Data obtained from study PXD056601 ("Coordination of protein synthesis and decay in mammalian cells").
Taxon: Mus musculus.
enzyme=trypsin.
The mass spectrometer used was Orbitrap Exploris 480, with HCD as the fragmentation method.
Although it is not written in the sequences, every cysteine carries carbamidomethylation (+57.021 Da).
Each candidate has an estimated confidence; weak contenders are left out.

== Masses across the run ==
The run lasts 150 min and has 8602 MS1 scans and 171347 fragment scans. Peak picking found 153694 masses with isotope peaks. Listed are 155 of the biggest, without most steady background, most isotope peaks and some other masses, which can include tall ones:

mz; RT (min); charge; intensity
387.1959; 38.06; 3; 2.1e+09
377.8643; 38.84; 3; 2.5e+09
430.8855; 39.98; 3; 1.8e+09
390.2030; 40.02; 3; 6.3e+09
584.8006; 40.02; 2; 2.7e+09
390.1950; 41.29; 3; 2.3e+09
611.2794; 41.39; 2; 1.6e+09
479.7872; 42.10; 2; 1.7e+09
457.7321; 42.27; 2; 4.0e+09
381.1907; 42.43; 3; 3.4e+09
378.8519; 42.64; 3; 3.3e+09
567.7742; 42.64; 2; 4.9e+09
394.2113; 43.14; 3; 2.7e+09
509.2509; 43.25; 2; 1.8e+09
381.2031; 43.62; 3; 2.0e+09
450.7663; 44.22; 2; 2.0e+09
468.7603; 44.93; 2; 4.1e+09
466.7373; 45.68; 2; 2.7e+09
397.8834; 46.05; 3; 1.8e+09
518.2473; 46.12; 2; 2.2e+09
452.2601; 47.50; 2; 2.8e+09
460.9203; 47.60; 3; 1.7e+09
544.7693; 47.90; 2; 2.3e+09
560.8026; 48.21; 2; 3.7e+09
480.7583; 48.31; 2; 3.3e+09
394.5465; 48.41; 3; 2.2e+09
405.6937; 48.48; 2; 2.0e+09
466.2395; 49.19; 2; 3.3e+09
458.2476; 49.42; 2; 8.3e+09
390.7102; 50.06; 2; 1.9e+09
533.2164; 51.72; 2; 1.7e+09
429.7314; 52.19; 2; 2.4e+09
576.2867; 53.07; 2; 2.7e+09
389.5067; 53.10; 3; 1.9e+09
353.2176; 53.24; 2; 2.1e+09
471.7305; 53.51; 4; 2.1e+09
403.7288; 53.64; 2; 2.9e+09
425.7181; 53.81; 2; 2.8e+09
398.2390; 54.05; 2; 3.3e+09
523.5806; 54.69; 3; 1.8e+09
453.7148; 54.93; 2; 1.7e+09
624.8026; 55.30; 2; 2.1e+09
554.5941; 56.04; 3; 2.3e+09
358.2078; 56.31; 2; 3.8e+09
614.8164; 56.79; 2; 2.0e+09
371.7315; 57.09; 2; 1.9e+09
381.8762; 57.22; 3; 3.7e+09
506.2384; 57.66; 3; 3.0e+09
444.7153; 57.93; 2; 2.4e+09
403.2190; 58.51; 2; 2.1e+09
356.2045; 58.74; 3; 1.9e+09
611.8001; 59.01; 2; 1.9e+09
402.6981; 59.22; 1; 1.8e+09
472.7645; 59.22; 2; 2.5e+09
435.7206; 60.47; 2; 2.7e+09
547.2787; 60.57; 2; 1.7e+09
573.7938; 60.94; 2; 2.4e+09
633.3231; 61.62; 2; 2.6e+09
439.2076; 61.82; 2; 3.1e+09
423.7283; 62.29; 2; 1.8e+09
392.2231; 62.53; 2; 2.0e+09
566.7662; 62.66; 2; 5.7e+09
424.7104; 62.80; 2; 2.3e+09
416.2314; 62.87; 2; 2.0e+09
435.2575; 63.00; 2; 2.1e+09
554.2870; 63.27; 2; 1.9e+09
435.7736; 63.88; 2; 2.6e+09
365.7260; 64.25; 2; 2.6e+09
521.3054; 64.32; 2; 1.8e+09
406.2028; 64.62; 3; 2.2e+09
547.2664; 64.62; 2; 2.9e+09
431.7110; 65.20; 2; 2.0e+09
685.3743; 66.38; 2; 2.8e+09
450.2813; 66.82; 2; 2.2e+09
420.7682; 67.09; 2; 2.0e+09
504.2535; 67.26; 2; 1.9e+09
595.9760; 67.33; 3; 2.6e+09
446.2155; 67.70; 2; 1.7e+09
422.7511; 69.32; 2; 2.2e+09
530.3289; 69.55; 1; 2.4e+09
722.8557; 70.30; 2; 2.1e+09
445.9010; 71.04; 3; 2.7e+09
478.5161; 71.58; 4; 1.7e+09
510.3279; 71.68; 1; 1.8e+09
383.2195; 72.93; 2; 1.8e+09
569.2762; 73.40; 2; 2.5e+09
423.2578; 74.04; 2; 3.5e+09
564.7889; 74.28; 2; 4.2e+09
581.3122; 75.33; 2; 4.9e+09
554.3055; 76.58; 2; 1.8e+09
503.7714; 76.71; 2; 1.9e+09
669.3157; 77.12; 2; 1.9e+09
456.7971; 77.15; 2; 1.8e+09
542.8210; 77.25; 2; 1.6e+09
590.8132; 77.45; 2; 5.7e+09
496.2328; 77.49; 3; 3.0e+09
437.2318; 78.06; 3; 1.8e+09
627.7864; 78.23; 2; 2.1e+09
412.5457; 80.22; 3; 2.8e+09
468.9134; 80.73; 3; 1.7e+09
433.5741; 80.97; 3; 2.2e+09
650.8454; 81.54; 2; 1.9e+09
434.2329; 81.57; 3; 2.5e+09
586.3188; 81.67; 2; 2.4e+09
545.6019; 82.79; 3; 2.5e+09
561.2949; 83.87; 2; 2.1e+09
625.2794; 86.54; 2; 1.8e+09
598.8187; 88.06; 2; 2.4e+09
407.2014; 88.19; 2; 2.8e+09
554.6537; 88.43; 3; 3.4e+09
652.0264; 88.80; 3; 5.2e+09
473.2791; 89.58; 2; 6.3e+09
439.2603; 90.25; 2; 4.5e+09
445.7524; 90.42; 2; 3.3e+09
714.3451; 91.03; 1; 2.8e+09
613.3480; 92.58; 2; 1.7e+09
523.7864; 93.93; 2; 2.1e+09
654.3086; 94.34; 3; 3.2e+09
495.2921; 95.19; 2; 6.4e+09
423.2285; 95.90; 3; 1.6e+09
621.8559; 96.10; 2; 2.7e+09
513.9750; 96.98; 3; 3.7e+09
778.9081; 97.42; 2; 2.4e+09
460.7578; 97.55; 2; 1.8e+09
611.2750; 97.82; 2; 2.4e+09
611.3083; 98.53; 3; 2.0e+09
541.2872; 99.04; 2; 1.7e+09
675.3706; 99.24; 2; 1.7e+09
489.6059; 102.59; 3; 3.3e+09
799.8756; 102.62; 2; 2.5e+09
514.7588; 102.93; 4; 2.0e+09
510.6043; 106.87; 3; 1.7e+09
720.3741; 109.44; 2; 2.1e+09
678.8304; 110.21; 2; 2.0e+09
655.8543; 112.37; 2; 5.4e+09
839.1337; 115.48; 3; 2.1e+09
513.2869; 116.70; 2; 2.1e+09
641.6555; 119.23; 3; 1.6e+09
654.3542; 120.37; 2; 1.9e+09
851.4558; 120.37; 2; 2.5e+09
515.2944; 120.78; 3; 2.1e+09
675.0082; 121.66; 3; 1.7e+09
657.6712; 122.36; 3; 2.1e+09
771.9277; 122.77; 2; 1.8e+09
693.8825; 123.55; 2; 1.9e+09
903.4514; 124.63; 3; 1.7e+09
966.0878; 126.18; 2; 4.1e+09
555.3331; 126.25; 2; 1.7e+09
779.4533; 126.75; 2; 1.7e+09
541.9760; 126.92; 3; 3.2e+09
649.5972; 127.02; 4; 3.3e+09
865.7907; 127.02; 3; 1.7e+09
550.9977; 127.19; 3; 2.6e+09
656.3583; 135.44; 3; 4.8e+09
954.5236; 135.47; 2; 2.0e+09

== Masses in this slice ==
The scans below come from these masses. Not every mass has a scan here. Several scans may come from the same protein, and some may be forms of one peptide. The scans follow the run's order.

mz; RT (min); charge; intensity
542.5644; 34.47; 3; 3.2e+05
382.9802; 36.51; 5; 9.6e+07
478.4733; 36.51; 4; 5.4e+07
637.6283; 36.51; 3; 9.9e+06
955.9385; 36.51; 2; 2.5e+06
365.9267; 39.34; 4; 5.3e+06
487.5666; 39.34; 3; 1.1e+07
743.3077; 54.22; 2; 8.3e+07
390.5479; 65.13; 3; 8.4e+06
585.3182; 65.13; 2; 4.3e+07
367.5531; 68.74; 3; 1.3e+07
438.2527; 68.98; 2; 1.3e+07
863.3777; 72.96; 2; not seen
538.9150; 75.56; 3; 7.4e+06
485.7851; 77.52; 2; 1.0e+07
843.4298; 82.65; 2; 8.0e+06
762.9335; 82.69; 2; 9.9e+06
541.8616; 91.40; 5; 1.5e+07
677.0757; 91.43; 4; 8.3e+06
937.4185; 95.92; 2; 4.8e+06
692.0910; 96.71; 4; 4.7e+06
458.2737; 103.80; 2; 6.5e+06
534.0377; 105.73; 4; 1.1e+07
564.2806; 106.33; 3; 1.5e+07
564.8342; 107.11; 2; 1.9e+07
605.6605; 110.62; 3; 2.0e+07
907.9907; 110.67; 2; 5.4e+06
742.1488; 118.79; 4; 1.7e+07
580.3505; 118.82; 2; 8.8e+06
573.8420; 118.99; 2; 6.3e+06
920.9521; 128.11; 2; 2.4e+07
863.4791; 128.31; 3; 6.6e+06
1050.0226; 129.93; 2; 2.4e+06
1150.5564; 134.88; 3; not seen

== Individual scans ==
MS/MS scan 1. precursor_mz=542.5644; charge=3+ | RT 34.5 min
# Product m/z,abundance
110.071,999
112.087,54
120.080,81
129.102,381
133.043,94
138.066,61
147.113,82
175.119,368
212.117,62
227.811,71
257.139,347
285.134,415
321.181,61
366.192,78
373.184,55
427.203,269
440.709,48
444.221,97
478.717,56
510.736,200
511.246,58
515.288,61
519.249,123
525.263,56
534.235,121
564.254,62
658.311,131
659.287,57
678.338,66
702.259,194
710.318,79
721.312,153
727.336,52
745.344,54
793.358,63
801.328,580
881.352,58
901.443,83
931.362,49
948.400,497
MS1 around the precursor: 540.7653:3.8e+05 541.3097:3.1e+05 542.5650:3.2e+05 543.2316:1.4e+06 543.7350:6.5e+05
Possible identities:
1. RSEAVDSCSDSQER - confident, 99%
What each peak is: {"immonium R-17": 112.087, "immonium C(cam)": 133.043, "y1": 175.119, "b3": 373.184, "b4": 444.221, "y4": 519.249, "b6": 658.311, "y6": 721.312, "b7-18": 727.336, "b7": 745.344, "y7": 881.352}
Probable second peptide in the scan: HFVCDHDR (2+), giving b2 285.134, y3 427.203, y5 702.259, y6 801.328, y7 948.400

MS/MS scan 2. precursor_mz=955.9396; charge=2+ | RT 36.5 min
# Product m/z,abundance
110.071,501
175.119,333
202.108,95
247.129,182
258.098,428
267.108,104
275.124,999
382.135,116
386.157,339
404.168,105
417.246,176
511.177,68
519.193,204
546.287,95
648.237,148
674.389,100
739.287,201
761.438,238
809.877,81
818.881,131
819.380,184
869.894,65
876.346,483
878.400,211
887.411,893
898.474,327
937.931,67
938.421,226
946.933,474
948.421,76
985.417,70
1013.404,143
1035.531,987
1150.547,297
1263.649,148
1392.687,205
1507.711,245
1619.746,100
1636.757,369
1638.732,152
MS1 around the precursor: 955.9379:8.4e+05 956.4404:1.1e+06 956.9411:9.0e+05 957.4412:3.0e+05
Possible identities:
1. HHEDEIDHHSKEIER - confident, 99%
What each peak is: {"immonium H": 110.071, "y1": 175.119, "a2": 247.129, "internal HE": 267.108, "b2": 275.124, "internal HED": 382.135, "b3-18": 386.157, "b3": 404.168, "y3": 417.246, "internal HEDE": 511.177, "b4": 519.193, "y4": 546.287, "b5": 648.237, "y5": 674.389, "y13-18^2": 809.877, "y13^2": 818.881, "y13^2 iso1": 819.380, "b7": 876.346, "y14-18^2": 878.400, "y14^2": 887.411, "y7": 898.474, "prec-18^2": 946.933, "a8": 985.417, "b8": 1013.404, "y8": 1035.531, "y10": 1263.649, "y11": 1392.687, "y12": 1507.711, "y13": 1636.757}

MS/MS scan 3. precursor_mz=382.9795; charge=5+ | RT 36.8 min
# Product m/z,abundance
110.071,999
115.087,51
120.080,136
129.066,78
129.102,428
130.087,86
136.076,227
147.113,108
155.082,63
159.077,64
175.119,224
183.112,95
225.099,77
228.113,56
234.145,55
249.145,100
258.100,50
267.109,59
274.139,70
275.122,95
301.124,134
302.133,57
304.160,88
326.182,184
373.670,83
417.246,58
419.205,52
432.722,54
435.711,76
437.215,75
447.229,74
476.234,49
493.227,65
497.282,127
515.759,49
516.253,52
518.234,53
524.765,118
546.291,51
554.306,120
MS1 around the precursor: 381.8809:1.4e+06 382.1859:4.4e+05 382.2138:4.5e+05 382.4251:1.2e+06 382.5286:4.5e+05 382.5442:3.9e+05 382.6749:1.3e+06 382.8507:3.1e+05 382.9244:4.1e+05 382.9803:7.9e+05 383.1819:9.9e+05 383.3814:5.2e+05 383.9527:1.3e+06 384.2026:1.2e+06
The same neutral mass as scan 2, at another charge and at about the same time. The peaks in common include that scan's b2, y1, y3 and y4.
Possible identities:
1. HHEDEIDHHSKEIER - fairly confident, 90%
What each peak is: {"immonium H": 110.071, "y1": 175.119, "b2": 275.122, "y2": 304.160, "y3": 417.246, "y4": 546.291}

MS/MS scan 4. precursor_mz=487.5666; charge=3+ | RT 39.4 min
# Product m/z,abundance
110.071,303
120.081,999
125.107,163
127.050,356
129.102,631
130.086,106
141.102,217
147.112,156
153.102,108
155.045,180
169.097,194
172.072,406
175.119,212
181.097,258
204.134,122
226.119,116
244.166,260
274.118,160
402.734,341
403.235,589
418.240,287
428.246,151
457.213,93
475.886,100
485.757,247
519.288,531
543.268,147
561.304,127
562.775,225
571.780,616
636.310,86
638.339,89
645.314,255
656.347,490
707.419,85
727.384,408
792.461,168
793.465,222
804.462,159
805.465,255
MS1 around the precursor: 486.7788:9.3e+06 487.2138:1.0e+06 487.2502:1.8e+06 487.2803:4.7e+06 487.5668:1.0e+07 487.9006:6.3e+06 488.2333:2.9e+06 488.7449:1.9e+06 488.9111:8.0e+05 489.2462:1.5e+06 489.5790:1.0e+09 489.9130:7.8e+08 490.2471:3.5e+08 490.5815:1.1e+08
Possible identities:
1. GNFGDDKAHTGSVR - confident, 99%
What each peak is: {"immonium H": 110.071, "immonium F": 120.081, "b2-17": 155.045, "b2": 172.072, "y1": 175.119, "y4": 418.240, "y8^2": 428.246, "y9^2": 485.757, "y5": 519.288, "y10^2": 543.268, "y11-18^2": 562.775, "y11^2": 571.780, "y12-18^2": 636.310, "y6-18": 638.339, "y12^2": 645.314, "y6": 656.347, "y7": 727.384}

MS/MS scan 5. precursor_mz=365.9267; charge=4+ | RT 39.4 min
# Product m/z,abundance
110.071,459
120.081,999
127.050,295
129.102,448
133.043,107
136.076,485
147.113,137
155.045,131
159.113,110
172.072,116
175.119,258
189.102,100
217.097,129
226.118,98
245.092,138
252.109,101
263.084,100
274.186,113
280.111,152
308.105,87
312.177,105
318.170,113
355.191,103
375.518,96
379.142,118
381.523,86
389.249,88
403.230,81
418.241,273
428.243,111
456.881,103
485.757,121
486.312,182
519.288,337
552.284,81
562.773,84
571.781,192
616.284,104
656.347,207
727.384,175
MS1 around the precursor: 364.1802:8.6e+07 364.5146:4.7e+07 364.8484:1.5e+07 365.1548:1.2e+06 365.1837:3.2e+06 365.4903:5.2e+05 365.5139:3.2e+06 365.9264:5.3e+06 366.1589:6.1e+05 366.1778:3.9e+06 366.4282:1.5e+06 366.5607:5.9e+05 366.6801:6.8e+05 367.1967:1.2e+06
The same neutral mass as scan 4, in a different charge state and at about the same time. Shared peaks include scan 4's y1, y4, y5, y6, y7, y8^2, y9^2 and y11^2.
Possible identities:
1. GNFGDDKAHTGSVR - confident, 99%
What each peak is: {"immonium H": 110.071, "immonium F": 120.081, "b2-17": 155.045, "b2": 172.072, "y1": 175.119, "y2": 274.186, "y7-18^2": 355.191, "y11^3": 381.523, "y4": 418.241, "y8^2": 428.243, "y9^2": 485.757, "y5": 519.288, "y11-18^2": 562.773, "y11^2": 571.781, "y6": 656.347, "y7": 727.384}

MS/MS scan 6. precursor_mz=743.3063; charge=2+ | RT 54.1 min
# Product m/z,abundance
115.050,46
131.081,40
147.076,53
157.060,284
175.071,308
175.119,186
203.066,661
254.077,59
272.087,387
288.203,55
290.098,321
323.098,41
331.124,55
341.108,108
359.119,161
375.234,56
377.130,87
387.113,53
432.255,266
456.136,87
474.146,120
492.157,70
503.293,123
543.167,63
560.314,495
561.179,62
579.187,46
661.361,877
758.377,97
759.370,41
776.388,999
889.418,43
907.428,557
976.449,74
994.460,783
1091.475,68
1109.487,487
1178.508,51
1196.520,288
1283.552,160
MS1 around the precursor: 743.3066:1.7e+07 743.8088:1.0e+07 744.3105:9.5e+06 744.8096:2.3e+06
Possible identities:
1. SDSSDSMDTGAGSIR - confident, 99%
What each peak is: {"a2": 175.071, "y1": 175.119, "b2": 203.066, "b3-18": 272.087, "y2": 288.203, "b3": 290.098, "b4-18": 359.119, "y3": 375.234, "b4": 377.130, "y4": 432.255, "b5-18": 474.146, "b5": 492.157, "y5": 503.293, "y6": 560.314, "b6-18": 561.179, "b6": 579.187, "y7": 661.361, "y8-18": 758.377, "y8": 776.388, "y9-18": 889.418, "y9": 907.428, "y10-18": 976.449, "y10": 994.460, "y11-18": 1091.475, "y11": 1109.487, "y12-18": 1178.508, "y12": 1196.520, "y13": 1283.552}

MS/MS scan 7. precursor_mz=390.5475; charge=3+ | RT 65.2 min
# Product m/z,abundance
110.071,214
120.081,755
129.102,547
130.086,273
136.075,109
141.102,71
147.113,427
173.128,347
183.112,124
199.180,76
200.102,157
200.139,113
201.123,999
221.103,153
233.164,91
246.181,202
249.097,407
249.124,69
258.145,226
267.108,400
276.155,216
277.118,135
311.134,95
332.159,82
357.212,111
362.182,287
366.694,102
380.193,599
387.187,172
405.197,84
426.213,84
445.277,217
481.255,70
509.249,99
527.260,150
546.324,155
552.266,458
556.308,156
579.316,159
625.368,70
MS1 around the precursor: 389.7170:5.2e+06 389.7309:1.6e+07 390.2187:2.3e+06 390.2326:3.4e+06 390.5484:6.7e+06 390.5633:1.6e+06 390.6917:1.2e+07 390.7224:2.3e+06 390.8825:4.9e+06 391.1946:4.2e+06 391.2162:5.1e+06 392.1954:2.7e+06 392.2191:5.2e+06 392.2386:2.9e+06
Possible identities:
1. EHLFPTAQVK - confident, 99%
What each peak is: {"immonium H": 110.071, "immonium F": 120.081, "y1-18": 129.102, "y1-17": 130.086, "y1": 147.113, "internal AQ": 200.102, "y2": 246.181, "b2-18": 249.097, "b2": 267.108, "y3-17": 357.212, "b3-18": 362.182, "b3": 380.193, "y4": 445.277, "b4-18": 509.249, "b4": 527.260, "y5": 546.324, "y6-18": 625.368}

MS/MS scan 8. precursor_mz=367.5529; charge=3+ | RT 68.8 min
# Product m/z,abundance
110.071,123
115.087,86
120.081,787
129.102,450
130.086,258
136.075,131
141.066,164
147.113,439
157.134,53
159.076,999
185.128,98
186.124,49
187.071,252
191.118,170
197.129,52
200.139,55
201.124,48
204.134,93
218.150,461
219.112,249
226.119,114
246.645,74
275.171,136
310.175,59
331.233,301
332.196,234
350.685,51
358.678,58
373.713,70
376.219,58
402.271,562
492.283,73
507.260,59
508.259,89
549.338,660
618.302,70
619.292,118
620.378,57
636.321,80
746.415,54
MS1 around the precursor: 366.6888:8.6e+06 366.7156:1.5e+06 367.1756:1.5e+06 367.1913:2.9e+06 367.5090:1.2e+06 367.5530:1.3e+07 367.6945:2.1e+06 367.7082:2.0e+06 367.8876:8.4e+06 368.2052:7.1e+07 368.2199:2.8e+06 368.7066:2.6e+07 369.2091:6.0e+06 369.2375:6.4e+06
Possible identities:
1. LGAIHSLVYK - leaning, 80%
What each peak is: {"immonium H": 110.071, "y1-18": 129.102, "y1-17": 130.086, "immonium Y": 136.075, "y1": 147.113, "y2": 310.175, "y6^2": 373.713, "y6": 746.415}

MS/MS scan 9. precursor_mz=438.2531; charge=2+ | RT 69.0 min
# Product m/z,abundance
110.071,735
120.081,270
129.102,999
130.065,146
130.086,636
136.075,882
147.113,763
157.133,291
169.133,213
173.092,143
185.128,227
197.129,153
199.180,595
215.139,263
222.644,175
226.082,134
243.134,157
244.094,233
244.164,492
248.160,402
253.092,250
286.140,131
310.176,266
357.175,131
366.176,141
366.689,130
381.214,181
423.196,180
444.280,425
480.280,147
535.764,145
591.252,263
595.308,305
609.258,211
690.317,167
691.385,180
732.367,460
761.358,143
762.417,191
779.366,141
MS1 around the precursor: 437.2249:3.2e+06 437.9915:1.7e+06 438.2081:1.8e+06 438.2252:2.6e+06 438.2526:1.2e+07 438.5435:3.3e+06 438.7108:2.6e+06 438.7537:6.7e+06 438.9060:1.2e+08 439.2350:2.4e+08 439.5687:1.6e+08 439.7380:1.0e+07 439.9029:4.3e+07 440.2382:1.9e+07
Possible identities:
1. LAVNSFPK - confident, 99%
What each peak is: {"immonium F": 120.081, "y1-18": 129.102, "y1-17": 130.086, "y1": 147.113, "a2": 157.133, "b2": 185.128, "y2": 244.164, "b4-17": 381.214, "y6": 691.385, "y7": 762.417}

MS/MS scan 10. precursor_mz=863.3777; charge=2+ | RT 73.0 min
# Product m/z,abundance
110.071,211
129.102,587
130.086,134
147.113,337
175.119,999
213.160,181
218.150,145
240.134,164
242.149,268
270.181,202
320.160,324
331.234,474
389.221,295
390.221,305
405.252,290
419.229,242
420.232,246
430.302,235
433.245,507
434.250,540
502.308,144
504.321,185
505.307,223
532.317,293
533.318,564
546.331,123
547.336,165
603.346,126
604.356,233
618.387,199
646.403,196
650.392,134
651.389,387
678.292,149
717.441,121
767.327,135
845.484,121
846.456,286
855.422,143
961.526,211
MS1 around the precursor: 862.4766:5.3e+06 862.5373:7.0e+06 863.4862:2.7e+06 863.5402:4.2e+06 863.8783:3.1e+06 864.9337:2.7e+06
Possible identities:
1. KEEDFNDWCQQVK - tentative, 60%
What each peak is: {"y1-18": 129.102, "y1-17": 130.086, "y1": 147.113, "b2-18": 240.134, "y4": 502.308}

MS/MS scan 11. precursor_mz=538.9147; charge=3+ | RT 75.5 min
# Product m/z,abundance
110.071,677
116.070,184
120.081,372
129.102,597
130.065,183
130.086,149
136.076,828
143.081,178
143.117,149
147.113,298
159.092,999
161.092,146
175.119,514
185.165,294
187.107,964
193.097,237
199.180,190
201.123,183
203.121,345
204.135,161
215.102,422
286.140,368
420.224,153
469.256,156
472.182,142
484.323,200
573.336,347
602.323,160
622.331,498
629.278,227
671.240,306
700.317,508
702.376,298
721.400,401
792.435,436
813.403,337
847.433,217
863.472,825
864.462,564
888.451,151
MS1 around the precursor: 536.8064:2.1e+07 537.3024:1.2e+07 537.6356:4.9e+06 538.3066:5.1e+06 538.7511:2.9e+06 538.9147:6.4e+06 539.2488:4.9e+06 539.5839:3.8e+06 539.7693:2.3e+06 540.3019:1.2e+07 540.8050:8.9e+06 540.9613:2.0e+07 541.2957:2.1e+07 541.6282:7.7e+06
Possible identities:
1. QSDWDGIIACHQGK - fairly confident, 90%
What each peak is: {"immonium H": 110.071, "y1-18": 129.102, "y1-17": 130.086, "y1": 147.113, "immonium W": 159.092, "y2-17": 187.107, "y2": 204.135, "y4": 469.256, "y5": 629.278, "b6-18": 671.240, "y6": 700.317, "y7": 813.403}
Probable second peptide in the scan: DVAAVNGLYR (2+), giving y1 175.119, b2 215.102, b3 286.140, y5 622.331, y6 721.400, y7 792.435, y8 863.472

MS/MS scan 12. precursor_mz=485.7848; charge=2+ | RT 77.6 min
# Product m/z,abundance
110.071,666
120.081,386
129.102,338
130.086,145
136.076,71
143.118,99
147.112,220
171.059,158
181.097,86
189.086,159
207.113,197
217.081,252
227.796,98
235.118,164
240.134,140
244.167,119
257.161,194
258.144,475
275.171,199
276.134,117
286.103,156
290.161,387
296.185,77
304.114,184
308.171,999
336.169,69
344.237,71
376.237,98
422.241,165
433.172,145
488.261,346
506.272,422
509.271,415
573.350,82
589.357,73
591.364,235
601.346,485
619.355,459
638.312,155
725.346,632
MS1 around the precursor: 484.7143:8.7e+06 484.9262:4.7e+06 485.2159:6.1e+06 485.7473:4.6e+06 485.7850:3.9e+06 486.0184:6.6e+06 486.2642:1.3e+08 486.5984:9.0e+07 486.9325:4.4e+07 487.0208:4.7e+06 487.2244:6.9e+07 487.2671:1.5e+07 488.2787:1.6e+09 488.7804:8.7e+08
Possible identities:
1. QGPVDLTLK - leaning, 70%
What each peak is: {"y1-18": 129.102, "y1-17": 130.086, "y1": 147.112, "y5": 589.357}
Probable second peptide in the scan: GIHPTIISESFQK (3+), giving y2 275.171, b3 308.171, y3 422.241, b5 506.272, y4 509.271, b6 619.355, y5 638.312, y6 725.346

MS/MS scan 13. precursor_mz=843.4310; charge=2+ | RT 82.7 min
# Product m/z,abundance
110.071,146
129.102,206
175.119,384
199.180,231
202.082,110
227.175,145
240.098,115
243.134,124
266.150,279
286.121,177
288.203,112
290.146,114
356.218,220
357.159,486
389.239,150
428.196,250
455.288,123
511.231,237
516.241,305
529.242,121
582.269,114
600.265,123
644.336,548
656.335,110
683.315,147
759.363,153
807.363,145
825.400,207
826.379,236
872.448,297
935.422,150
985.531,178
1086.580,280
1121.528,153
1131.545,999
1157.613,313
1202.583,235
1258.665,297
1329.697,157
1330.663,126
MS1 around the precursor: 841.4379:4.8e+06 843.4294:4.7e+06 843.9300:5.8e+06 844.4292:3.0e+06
Possible identities:
1. LIEQAPVQMGEESVR - confident, 99%
What each peak is: {"y1": 175.119, "a2": 199.180, "b2": 227.175, "b3": 356.218, "y7": 807.363, "y8": 935.422, "y10": 1131.545, "y11": 1202.583}

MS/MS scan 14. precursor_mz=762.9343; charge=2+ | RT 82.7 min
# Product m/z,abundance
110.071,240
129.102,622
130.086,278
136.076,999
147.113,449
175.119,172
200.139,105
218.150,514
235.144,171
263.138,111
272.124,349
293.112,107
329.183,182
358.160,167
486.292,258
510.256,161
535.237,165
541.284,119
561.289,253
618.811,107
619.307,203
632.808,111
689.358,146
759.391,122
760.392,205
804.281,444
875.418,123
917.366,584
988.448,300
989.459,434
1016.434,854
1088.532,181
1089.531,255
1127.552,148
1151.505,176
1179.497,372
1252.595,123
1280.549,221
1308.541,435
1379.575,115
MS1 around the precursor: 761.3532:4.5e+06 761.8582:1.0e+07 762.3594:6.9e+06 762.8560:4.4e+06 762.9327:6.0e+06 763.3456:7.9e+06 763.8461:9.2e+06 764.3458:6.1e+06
Possible identities:
1. LEDLKQQLAPLEK - fairly confident, 90%
What each peak is: {"y1-18": 129.102, "y1-17": 130.086, "y1": 147.113, "b3": 358.160, "y4": 486.292}

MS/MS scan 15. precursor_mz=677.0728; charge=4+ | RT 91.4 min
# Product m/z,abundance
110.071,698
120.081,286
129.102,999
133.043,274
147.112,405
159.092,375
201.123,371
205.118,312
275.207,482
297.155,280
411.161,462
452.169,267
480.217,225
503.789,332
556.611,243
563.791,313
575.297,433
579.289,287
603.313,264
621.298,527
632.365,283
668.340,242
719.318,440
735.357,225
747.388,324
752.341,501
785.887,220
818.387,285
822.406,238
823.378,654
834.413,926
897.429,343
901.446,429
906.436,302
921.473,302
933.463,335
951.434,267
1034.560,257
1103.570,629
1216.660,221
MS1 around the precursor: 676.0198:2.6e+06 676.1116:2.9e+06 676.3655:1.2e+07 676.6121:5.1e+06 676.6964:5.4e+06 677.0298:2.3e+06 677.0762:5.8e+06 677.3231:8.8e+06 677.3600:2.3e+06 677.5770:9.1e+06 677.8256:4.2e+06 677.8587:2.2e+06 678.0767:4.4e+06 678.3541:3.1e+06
Possible identities:
1. TDGHPIMAAGSPCGHIGLWDLEDKK - confident, 99%
What each peak is: {"immonium H": 110.071, "y1-18": 129.102, "immonium C(cam)": 133.043, "y1": 147.112, "immonium W": 159.092, "y2": 275.207, "b4": 411.161, "internal PCGH": 452.169, "y14^3": 556.611, "b6": 621.298, "y5": 632.365, "y6": 747.388, "b7": 752.341, "y13^2": 785.887, "b8": 823.378, "y14^2": 834.413, "y16-18^2": 897.429, "y16^2": 906.436, "y7": 933.463, "b10": 951.434, "y9": 1103.570, "y10": 1216.660}

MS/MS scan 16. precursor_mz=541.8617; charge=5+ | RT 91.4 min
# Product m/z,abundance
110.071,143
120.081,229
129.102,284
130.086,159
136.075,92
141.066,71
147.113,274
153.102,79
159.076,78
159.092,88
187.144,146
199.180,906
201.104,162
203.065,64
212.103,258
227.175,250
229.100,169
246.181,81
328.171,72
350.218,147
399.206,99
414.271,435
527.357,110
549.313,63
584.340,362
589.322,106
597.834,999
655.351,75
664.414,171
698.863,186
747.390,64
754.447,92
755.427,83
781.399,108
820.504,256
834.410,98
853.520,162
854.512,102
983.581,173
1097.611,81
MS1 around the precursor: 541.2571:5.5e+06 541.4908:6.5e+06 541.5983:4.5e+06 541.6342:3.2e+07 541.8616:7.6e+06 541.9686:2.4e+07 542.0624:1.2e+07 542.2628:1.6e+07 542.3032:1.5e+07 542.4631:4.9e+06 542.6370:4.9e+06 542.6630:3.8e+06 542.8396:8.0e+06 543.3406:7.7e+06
Same neutral mass as scan 15, in a different charge state and at about the same time. Shared peaks include that scan's y1, y6 and y14^2.
Possible identities:
1. TDGHPIMAAGSPCGHIGLWDLEDKK - tentative, 60%
What each peak is: {"immonium H": 110.071, "y1-18": 129.102, "y1-17": 130.086, "y1": 147.113, "immonium W": 159.092, "y6": 747.390, "y14^2": 834.410}

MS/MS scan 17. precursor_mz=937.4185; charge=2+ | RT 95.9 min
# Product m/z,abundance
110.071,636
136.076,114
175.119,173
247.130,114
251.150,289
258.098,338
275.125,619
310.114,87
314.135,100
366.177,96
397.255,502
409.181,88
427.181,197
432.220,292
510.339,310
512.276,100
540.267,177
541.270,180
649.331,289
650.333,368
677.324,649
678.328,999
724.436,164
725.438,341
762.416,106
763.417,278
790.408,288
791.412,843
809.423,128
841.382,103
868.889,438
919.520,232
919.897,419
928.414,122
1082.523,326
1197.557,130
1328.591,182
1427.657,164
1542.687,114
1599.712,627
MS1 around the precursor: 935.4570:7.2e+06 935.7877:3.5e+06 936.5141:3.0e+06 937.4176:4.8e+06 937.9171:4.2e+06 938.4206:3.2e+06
Possible identities:
1. HHGDVMDLQFFDQER - confident, 99%
What each peak is: {"immonium H": 110.071, "y1": 175.119, "a2": 247.130, "b2": 275.125, "internal HGD": 310.114, "b3-18": 314.135, "internal HGDV": 409.181, "y3": 432.220, "y6": 841.382, "y14^2": 868.889, "prec-18^2": 928.414, "y8": 1082.523, "y9": 1197.557, "y10": 1328.591, "y11": 1427.657, "y12": 1542.687, "y13": 1599.712}

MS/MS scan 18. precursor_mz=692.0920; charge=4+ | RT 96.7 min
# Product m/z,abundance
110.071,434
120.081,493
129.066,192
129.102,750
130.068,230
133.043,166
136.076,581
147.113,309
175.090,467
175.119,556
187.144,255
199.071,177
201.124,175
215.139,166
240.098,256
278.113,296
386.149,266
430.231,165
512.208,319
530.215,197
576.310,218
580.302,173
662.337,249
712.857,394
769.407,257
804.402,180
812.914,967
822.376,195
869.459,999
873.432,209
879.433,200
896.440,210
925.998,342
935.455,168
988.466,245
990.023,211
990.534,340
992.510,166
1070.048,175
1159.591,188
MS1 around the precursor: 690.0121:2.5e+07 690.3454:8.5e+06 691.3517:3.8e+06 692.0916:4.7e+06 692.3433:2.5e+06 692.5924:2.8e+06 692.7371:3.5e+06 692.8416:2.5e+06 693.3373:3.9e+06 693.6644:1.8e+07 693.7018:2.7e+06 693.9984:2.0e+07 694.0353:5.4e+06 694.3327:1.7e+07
Possible identities:
1. QQGSEPCQILSLTGDRVPLHCVDR - confident, 99%
What each peak is: {"immonium H": 110.071, "immonium C(cam)": 133.043, "y1": 175.119, "internal LT-28": 187.144, "internal LS": 201.124, "internal LT": 215.139, "b2-17": 240.098, "internal PCQ": 386.149, "b5-18": 512.208, "b5": 530.215, "y9^2": 576.310, "y11^2": 662.337, "y12^2": 712.857, "y13^2": 769.407, "y14-17^2": 804.402, "y14^2": 812.914, "y15^2": 869.459, "y7": 896.440, "y16^2": 925.998, "b17^2": 935.455, "y17^2": 990.023, "y18^2": 1070.048}

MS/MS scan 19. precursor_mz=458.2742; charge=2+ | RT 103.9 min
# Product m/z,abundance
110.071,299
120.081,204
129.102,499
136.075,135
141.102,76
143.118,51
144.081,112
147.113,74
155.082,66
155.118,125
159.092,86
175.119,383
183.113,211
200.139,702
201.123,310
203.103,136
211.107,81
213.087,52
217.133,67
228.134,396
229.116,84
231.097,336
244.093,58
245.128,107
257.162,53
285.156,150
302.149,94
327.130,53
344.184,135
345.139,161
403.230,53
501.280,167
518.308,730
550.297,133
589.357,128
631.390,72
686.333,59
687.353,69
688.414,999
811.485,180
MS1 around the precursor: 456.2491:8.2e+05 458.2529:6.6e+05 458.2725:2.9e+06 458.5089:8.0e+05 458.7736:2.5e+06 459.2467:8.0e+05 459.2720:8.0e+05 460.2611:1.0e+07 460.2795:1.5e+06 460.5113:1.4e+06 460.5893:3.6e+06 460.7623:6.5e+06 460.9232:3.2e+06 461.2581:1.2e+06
Possible identities:
1. NLGLPFVR - confident, 99%
What each peak is: {"immonium F": 120.081, "y1": 175.119, "a2": 200.139, "b2-17": 211.107, "internal PF-28": 217.133, "b2": 228.134, "internal PF": 245.128, "a3": 257.162, "b3": 285.156, "y4-17": 501.280, "y4": 518.308, "y5": 631.390, "y6": 688.414}

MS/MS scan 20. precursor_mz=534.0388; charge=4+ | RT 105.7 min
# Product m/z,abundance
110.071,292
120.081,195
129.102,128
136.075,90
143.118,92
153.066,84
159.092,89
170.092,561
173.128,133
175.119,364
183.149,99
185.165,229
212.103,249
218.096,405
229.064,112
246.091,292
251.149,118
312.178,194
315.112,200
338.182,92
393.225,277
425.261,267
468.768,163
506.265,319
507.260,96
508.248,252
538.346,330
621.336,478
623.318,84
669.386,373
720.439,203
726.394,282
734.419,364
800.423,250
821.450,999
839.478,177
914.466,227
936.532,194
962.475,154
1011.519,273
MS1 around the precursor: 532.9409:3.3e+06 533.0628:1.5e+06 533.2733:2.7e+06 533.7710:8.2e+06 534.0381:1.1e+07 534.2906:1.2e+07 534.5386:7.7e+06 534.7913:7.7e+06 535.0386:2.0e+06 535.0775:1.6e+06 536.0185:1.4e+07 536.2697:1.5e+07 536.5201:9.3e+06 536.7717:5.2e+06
Possible identities:
1. VLIHSLGLDSSPNMMLLHR - confident, 99%
What each peak is: {"immonium H": 110.071, "y1": 175.119, "a2": 185.165, "y2": 312.178, "internal IHS": 338.182, "y3": 425.261, "y8^2": 506.265, "y4": 538.346, "y5": 669.386, "b7": 720.439, "y6": 800.423, "y7": 914.466, "y8": 1011.519}

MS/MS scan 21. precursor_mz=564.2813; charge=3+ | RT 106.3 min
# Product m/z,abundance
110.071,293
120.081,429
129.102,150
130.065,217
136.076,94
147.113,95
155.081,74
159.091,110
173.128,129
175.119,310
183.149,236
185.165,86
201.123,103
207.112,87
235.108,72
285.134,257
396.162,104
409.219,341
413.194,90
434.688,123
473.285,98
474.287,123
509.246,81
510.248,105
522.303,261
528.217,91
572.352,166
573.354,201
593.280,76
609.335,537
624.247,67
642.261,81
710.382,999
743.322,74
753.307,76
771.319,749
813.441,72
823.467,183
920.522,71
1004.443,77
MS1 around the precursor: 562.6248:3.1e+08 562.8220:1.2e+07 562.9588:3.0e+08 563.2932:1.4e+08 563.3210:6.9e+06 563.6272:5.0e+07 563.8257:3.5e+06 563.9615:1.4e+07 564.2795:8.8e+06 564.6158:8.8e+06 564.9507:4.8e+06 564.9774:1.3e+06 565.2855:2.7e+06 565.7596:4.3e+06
Possible identities:
1. FHQDWGPITSISFR - confident, 99%
What each peak is: {"immonium H": 110.071, "immonium F": 120.081, "internal GP": 155.081, "immonium W": 159.091, "internal SI-28": 173.128, "y1": 175.119, "internal SI": 201.123, "internal SF-28": 207.112, "internal SF": 235.108, "b2": 285.134, "b3-17": 396.162, "y3": 409.219, "b3": 413.194, "b7^2": 434.688, "y4": 522.303, "b4": 528.217, "y5": 609.335, "y6": 710.382, "a6": 743.322, "b6-18": 753.307, "b6": 771.319, "y7": 823.467, "y8": 920.522}

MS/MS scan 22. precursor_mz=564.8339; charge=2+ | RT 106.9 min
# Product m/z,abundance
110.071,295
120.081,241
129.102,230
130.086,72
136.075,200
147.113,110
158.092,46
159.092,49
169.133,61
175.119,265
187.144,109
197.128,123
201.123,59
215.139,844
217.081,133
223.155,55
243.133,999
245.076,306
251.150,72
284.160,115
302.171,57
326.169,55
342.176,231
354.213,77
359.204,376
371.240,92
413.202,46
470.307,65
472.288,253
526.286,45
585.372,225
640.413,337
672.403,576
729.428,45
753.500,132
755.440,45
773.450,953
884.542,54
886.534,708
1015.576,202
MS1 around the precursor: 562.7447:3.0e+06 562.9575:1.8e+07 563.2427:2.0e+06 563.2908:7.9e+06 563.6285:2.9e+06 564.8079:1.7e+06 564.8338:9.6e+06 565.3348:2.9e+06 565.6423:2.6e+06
Possible identities:
1. IEITSLLPSR - confident, 99%
What each peak is: {"y1-17": 158.092, "y1": 175.119, "internal SL": 201.123, "a2": 215.139, "b2": 243.133, "internal ITS-18": 284.160, "internal ITS": 302.171, "y3-17": 342.176, "y3": 359.204, "y4": 472.288, "b5-18": 526.286, "y5": 585.372, "y6": 672.403, "y7-18": 755.440, "y7": 773.450, "y8": 886.534, "y9": 1015.576}

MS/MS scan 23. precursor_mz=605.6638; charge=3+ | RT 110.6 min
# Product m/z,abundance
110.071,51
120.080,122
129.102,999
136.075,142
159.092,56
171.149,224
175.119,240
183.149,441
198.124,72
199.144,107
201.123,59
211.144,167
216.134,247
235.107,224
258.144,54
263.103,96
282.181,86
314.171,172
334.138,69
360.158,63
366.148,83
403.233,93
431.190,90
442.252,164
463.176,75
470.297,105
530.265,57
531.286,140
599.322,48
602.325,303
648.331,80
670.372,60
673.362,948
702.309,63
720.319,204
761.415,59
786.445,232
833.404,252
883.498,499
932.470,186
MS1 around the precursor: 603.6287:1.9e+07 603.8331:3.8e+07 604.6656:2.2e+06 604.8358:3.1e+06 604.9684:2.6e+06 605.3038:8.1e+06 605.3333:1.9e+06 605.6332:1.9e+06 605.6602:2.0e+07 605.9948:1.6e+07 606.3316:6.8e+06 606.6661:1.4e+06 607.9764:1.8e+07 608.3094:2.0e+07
Possible identities:
1. DFAEKELVPIAAQLDR - fairly confident, 90%
What each peak is: {"immonium F": 120.080, "y1": 175.119, "internal PI-28": 183.149, "internal PI": 211.144, "a2": 235.107, "internal EK": 258.144, "b2": 263.103, "internal PIA": 282.181, "b3": 334.138, "y3": 403.233, "y8^2": 442.252, "b4": 463.176, "internal KELV": 470.297, "y4": 531.286, "y5": 602.325, "y6": 673.362, "b6-18": 702.309, "b6": 720.319, "y7": 786.445, "b7": 833.404, "y8": 883.498, "b8": 932.470}

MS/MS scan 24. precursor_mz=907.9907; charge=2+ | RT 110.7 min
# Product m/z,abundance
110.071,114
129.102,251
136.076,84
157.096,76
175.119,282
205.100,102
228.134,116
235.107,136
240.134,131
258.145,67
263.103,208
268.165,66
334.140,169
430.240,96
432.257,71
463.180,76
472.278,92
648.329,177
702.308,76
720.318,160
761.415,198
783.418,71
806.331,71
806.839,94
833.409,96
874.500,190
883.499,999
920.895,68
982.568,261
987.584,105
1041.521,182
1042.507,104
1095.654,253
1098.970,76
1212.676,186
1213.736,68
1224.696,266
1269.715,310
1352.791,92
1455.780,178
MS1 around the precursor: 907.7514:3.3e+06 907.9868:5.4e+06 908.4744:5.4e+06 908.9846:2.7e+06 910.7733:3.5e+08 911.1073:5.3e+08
Same neutral mass as scan 23, in a different charge state and at about the same time. Recurring here: that scan's b2, b3, b4, b6, b7, y1 and y8.
Possible identities:
1. DFAEKELVPIAAQLDR - fairly confident, 90%
What each peak is: {"y1": 175.119, "a2": 235.107, "internal EK-18": 240.134, "internal EK": 258.145, "b2": 263.103, "b3": 334.140, "b4": 463.180, "b6-18": 702.308, "b6": 720.318, "b7": 833.409, "y8": 883.499, "y9": 982.568, "y10": 1095.654, "y11": 1224.696, "y12": 1352.791}
Probable second peptide in the scan: TMQGEGPQLLLSEAVSR (2+), giving y4 432.257, y6 648.329, y7 761.415, y8 874.500, y9 987.584, y12 1269.715, y14 1455.780

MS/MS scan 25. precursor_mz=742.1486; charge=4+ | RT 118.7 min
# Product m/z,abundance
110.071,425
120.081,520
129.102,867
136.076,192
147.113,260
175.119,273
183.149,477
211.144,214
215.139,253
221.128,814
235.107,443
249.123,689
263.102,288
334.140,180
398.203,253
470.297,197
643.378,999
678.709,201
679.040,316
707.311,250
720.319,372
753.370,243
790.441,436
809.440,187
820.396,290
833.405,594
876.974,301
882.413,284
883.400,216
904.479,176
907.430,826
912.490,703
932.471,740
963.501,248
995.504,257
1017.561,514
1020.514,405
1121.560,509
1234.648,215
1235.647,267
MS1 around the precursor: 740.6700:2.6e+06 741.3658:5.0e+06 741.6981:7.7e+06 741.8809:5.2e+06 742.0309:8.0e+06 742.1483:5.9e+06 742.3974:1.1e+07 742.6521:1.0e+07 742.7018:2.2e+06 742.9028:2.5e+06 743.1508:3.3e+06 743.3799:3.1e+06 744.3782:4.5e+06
Relative to scan 23, this peptide measures about 1150.60 Da heavier. Recurring here: that scan's b2, b3, b6, b7 and b8. Moved by the same mass, divided by the ion's charge: scan 23's y8^2 to 1017.561 (y18^2 here).
Possible identities:
1. DFAEKELVPIAAQLDREHLFPTAQVK - fairly confident, 90%
What each peak is: {"immonium H": 110.071, "immonium F": 120.081, "y1-18": 129.102, "y1": 147.113, "internal PI-28": 183.149, "internal PI": 211.144, "a2": 235.107, "b2": 263.102, "b3": 334.140, "internal PTAQ": 398.203, "internal KELV": 470.297, "y6": 643.378, "y18^3": 678.709, "y18^3 iso1": 679.040, "b6": 720.319, "y7": 790.441, "b7": 833.405, "y15^2": 876.974, "a8": 904.479, "y16^2": 912.490, "b8": 932.471, "b17^2": 963.501, "y18^2": 1017.561}

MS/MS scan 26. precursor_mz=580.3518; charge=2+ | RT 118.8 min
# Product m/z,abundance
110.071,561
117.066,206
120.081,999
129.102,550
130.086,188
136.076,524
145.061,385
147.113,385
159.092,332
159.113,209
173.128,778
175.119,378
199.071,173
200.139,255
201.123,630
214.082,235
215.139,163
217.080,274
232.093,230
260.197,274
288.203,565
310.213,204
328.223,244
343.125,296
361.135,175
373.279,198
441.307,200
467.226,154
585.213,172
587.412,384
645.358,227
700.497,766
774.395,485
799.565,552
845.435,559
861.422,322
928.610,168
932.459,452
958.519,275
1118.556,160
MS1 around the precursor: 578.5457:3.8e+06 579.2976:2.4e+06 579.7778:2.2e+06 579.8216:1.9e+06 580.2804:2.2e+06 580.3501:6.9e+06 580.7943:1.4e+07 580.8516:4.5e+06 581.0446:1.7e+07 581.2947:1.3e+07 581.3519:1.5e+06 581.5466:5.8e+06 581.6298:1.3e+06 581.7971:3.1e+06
Possible identities:
1. SGSEVLTLLLK - confident, 99%
What each peak is: {"a2": 117.066, "y1-18": 129.102, "y1-17": 130.086, "b2": 145.061, "y1": 147.113, "b3-18": 214.082, "b3": 232.093, "y2": 260.197, "internal LTL-18": 310.213, "internal LTL": 328.223, "b4-18": 343.125, "b4": 361.135, "y3": 373.279, "internal LTLL": 441.307, "y5": 587.412, "y6": 700.497, "y7": 799.565, "y8": 928.610}
Probable second peptide in the scan: SLLAEIEDLR (2+), giving y1 175.119, b2 201.123, y2 288.203, y5 645.358, y6 774.395, y7 845.435, y8 958.519

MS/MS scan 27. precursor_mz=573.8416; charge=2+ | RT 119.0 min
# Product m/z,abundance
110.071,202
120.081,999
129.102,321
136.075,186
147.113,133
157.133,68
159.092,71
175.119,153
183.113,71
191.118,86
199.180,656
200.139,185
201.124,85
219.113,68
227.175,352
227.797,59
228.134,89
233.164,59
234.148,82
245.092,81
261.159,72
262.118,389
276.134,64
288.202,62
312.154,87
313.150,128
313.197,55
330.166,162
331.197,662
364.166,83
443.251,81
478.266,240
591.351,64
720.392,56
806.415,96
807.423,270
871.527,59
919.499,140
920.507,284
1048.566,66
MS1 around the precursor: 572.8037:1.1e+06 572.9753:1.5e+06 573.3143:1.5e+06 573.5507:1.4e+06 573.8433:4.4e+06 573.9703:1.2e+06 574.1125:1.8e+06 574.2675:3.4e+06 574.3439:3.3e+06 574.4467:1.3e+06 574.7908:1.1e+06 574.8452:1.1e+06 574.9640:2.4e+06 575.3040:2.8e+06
Possible identities:
1. LLLSEIFPSK - confident, 99%
What each peak is: {"immonium F": 120.081, "y1-18": 129.102, "y1": 147.113, "internal LS-18": 183.113, "a2": 199.180, "internal LS": 201.124, "b2": 227.175, "internal IF-28": 233.164, "internal IF": 261.159, "internal LSE-18": 312.154, "internal LSE": 330.166, "y3": 331.197, "internal LLSE": 443.251, "y4": 478.266, "y5": 591.351, "y6": 720.392, "y7": 807.423, "y8": 920.507}

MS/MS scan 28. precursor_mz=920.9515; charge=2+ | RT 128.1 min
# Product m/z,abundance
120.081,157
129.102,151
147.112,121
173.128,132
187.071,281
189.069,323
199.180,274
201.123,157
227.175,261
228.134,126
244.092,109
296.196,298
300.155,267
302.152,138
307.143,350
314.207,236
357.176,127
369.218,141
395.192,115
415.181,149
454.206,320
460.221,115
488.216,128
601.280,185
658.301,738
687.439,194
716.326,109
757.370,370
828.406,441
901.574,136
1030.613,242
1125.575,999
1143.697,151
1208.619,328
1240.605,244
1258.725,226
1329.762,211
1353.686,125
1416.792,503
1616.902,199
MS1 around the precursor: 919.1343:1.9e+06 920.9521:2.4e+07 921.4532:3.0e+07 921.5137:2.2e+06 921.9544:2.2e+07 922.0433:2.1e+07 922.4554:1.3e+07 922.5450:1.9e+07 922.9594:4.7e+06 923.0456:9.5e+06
Possible identities:
1. MGIGELDPSIAVGFFCK - confident, 99%
What each peak is: {"immonium F": 120.081, "y1-18": 129.102, "y1": 147.112, "internal SI-28": 173.128, "internal GE": 187.071, "b2": 189.069, "internal SI": 201.123, "internal GIG": 228.134, "internal IGE": 300.155, "b3": 302.152, "y2": 307.143, "internal GIGE": 357.176, "internal GELD": 415.181, "y3": 454.206, "a5": 460.221, "b5": 488.216, "y4": 601.280, "y5": 658.301, "b7": 716.326, "y6": 757.370, "y7": 828.406, "y10": 1125.575, "y12": 1353.686}

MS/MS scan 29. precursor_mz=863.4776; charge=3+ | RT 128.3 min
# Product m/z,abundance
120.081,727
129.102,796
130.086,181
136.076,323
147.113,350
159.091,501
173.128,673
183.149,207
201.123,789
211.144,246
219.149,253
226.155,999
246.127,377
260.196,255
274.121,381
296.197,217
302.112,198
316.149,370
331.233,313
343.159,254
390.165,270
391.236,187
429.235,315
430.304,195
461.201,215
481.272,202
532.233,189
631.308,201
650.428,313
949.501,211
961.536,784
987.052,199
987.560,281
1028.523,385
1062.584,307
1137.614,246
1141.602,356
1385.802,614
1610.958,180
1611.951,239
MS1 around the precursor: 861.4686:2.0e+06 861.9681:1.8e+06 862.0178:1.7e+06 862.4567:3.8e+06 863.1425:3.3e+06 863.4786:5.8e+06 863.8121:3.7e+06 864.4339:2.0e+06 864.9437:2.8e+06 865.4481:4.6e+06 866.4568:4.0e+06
Possible identities:
1. LSIDWGSAFPKPLLTPYEAAVALK via the M+1 peak - confident, 99%
What each peak is: {"immonium F": 120.081, "y1-18": 129.102, "y1-17": 130.086, "immonium Y": 136.076, "y1": 147.113, "immonium W": 159.091, "a2": 173.128, "internal PL-28": 183.149, "b2": 201.123, "internal PL": 211.144, "internal PK": 226.155, "y2": 260.196, "internal DW-28": 274.121, "b3-18": 296.197, "internal DW": 302.112, "internal SID": 316.149, "y3": 331.233, "internal PYE": 390.165, "b4": 429.235, "y4": 430.304, "internal PYEA": 461.201, "y9^2": 481.272, "internal PYEAAV": 631.308, "internal PKPLLT": 650.428, "y9": 961.536, "y19^2": 987.052, "y19^2 iso1": 987.560, "y10": 1062.584, "y21^2": 1137.614, "y13": 1385.802, "y15": 1610.958, "y15 iso1": 1611.951}

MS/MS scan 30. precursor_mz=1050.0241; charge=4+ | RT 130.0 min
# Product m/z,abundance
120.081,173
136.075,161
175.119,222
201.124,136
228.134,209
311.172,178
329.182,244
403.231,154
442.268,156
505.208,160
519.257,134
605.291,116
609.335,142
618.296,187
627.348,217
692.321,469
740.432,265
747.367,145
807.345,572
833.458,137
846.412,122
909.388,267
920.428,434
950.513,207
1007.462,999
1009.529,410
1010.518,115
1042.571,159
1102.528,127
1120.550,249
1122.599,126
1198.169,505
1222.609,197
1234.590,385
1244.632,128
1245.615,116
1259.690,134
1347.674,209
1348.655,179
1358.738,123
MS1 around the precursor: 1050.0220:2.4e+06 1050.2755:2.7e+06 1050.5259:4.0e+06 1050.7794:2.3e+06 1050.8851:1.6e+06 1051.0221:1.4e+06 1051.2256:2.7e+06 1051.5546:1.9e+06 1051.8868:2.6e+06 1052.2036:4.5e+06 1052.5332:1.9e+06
Possible identities:
1. LSQLGGALPMFELVEQQPSHLACQDVLNLSLDSSDVER via the M+1 peak - fairly confident, 85%
What each peak is: {"immonium F": 120.081, "y1": 175.119, "b2": 201.124, "internal LN": 228.134, "b3-18": 311.172, "b3": 329.182, "y3": 403.231, "b4": 442.268, "internal PMFE": 505.208, "y5": 605.291, "b7-18": 609.335, "internal PMFEL": 618.296, "b7": 627.348, "y6": 692.321, "b8": 740.432, "y7": 807.345, "y8": 920.428, "b10-18": 950.513, "y9": 1007.462, "y10-18": 1102.528, "y10": 1120.550, "y11": 1234.590, "b12": 1244.632, "b23-17^2": 1245.615, "y12": 1347.674}

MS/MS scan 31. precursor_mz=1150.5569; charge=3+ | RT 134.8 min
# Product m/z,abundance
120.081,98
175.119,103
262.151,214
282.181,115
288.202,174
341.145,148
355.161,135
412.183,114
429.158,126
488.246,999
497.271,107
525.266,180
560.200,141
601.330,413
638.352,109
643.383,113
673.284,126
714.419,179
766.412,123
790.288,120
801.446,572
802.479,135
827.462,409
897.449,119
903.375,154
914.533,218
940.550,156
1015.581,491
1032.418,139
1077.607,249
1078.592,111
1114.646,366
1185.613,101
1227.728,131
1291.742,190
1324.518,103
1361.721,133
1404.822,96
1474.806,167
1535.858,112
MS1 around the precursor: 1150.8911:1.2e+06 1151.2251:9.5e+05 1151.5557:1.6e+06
Possible identities:
1. TEPSDEMIEYESPEQLSEQLVTLSLLPESR - fairly confident, 90%
What each peak is: {"y1": 175.119, "y2": 262.151, "internal PEQ": 355.161, "internal EPSD": 429.158, "y4": 488.246, "internal PSDEM": 560.200, "y5": 601.330, "internal PSDEMI": 673.284, "y6": 714.419, "b7": 790.288, "y7": 801.446, "b8": 903.375, "y8": 914.533, "y9": 1015.581, "b9": 1032.418, "y10": 1114.646, "y11": 1227.728, "b11": 1324.518}

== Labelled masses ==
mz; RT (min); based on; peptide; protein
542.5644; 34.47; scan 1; RSEAVDSCSDSQER; Rif1
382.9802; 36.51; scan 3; HHEDEIDHHSKEIER; Atp5if1
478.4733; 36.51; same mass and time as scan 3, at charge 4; HHEDEIDHHSKEIER; Atp5if1
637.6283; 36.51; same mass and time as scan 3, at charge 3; HHEDEIDHHSKEIER; Atp5if1
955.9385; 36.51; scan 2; HHEDEIDHHSKEIER; Atp5if1
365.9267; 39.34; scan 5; GNFGDDKAHTGSVR; Wdr36
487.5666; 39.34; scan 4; GNFGDDKAHTGSVR; Wdr36
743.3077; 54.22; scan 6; SDSSDSMDTGAGSIR; Atp5if1
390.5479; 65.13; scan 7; EHLFPTAQVK; Acads
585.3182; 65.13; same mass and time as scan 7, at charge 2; EHLFPTAQVK; Acads
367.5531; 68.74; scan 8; LGAIHSLVYK (uncertain); Ophn1, if the peptide is right
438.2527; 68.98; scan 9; LAVNSFPK; Wac
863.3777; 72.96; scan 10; KEEDFNDWCQQVK (uncertain); a variant or close relative of Atg4b, if the peptide is right
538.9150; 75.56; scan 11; QSDWDGIIACHQGK; Wdr36
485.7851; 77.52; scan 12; QGPVDLTLK (uncertain); Ophn1, if the peptide is right
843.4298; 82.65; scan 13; LIEQAPVQMGEESVR; Rif1
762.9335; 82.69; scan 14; LEDLKQQLAPLEK; Mcu
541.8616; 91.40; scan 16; TDGHPIMAAGSPCGHIGLWDLEDKK (uncertain); Wdr36, if the peptide is right
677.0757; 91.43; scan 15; TDGHPIMAAGSPCGHIGLWDLEDKK; Wdr36
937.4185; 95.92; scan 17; HHGDVMDLQFFDQER; Nup43
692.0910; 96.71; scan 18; QQGSEPCQILSLTGDRVPLHCVDR; Nup43
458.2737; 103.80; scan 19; NLGLPFVR; Dph1
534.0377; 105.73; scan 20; VLIHSLGLDSSPNMMLLHR; Wdr36
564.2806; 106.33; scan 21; FHQDWGPITSISFR; Wdr36
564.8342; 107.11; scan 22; IEITSLLPSR; Nup43
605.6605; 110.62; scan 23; DFAEKELVPIAAQLDR; Acads
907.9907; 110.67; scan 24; DFAEKELVPIAAQLDR; Acads
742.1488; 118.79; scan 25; DFAEKELVPIAAQLDREHLFPTAQVK; Acads
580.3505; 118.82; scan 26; SGSEVLTLLLK; Rif1
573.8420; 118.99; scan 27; LLLSEIFPSK; Dph1
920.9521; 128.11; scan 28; MGIGELDPSIAVGFFCK; Atg4b
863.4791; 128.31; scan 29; LSIDWGSAFPKPLLTPYEAAVALK via the M+1 peak; Dph1
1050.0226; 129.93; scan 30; LSQLGGALPMFELVEQQPSHLACQDVLNLSLDSSDVER via the M+1 peak; Atg4b
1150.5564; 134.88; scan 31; TEPSDEMIEYESPEQLSEQLVTLSLLPESR; Wdr36

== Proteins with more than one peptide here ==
- Scans 1, 13 and 26: 3 peptides of Telomere-associated protein RIF1 (Rif1, Q6PR54). These scans cover residues 169-183, 518-528 and 1406-1419 of its 2419 residues.
- Scans 2, 3 and 6: 2 peptides of ATPase inhibitor, mitochondrial (Atp5if1, O35143). These scans cover residues 27-41 and 73-87 of its 106 residues.
- Scans 4, 5, 11, 15, 20, 21 and 31: 6 peptides of WD repeat domain 36 (Wdr36, Q3TAQ9). These scans cover residues 232-270, 401-414, 478-491, 520-538 and 680-709 of its 899 residues. Scan 16 may belong here too.
- Scans 7, 23, 24 and 25: 3 peptides of Short-chain specific acyl-CoA dehydrogenase, mitochondrial (Acads, Q07417). These scans cover residues 47-72 of its 412 residues.
- Scans 17, 18 and 22: 3 peptides of Nucleoporin Nup43 (Nup43, P59235). These scans cover residues 73-87, 202-225 and 340-349 of its 380 residues.
- Scans 19, 27 and 29: 3 peptides of 2-(3-amino-3-carboxypropyl)histidine synthase subunit 1 (Dph1, Q5NCQ5). These scans cover residues 310-327 and 345-368 of its 438 residues.
- Scans 28 and 30: 2 peptides of Cysteine protease ATG4B (Atg4b, Q8BGE6). These scans cover residues 308-324 and 339-376 of its 393 residues. Scan 10 may belong here too.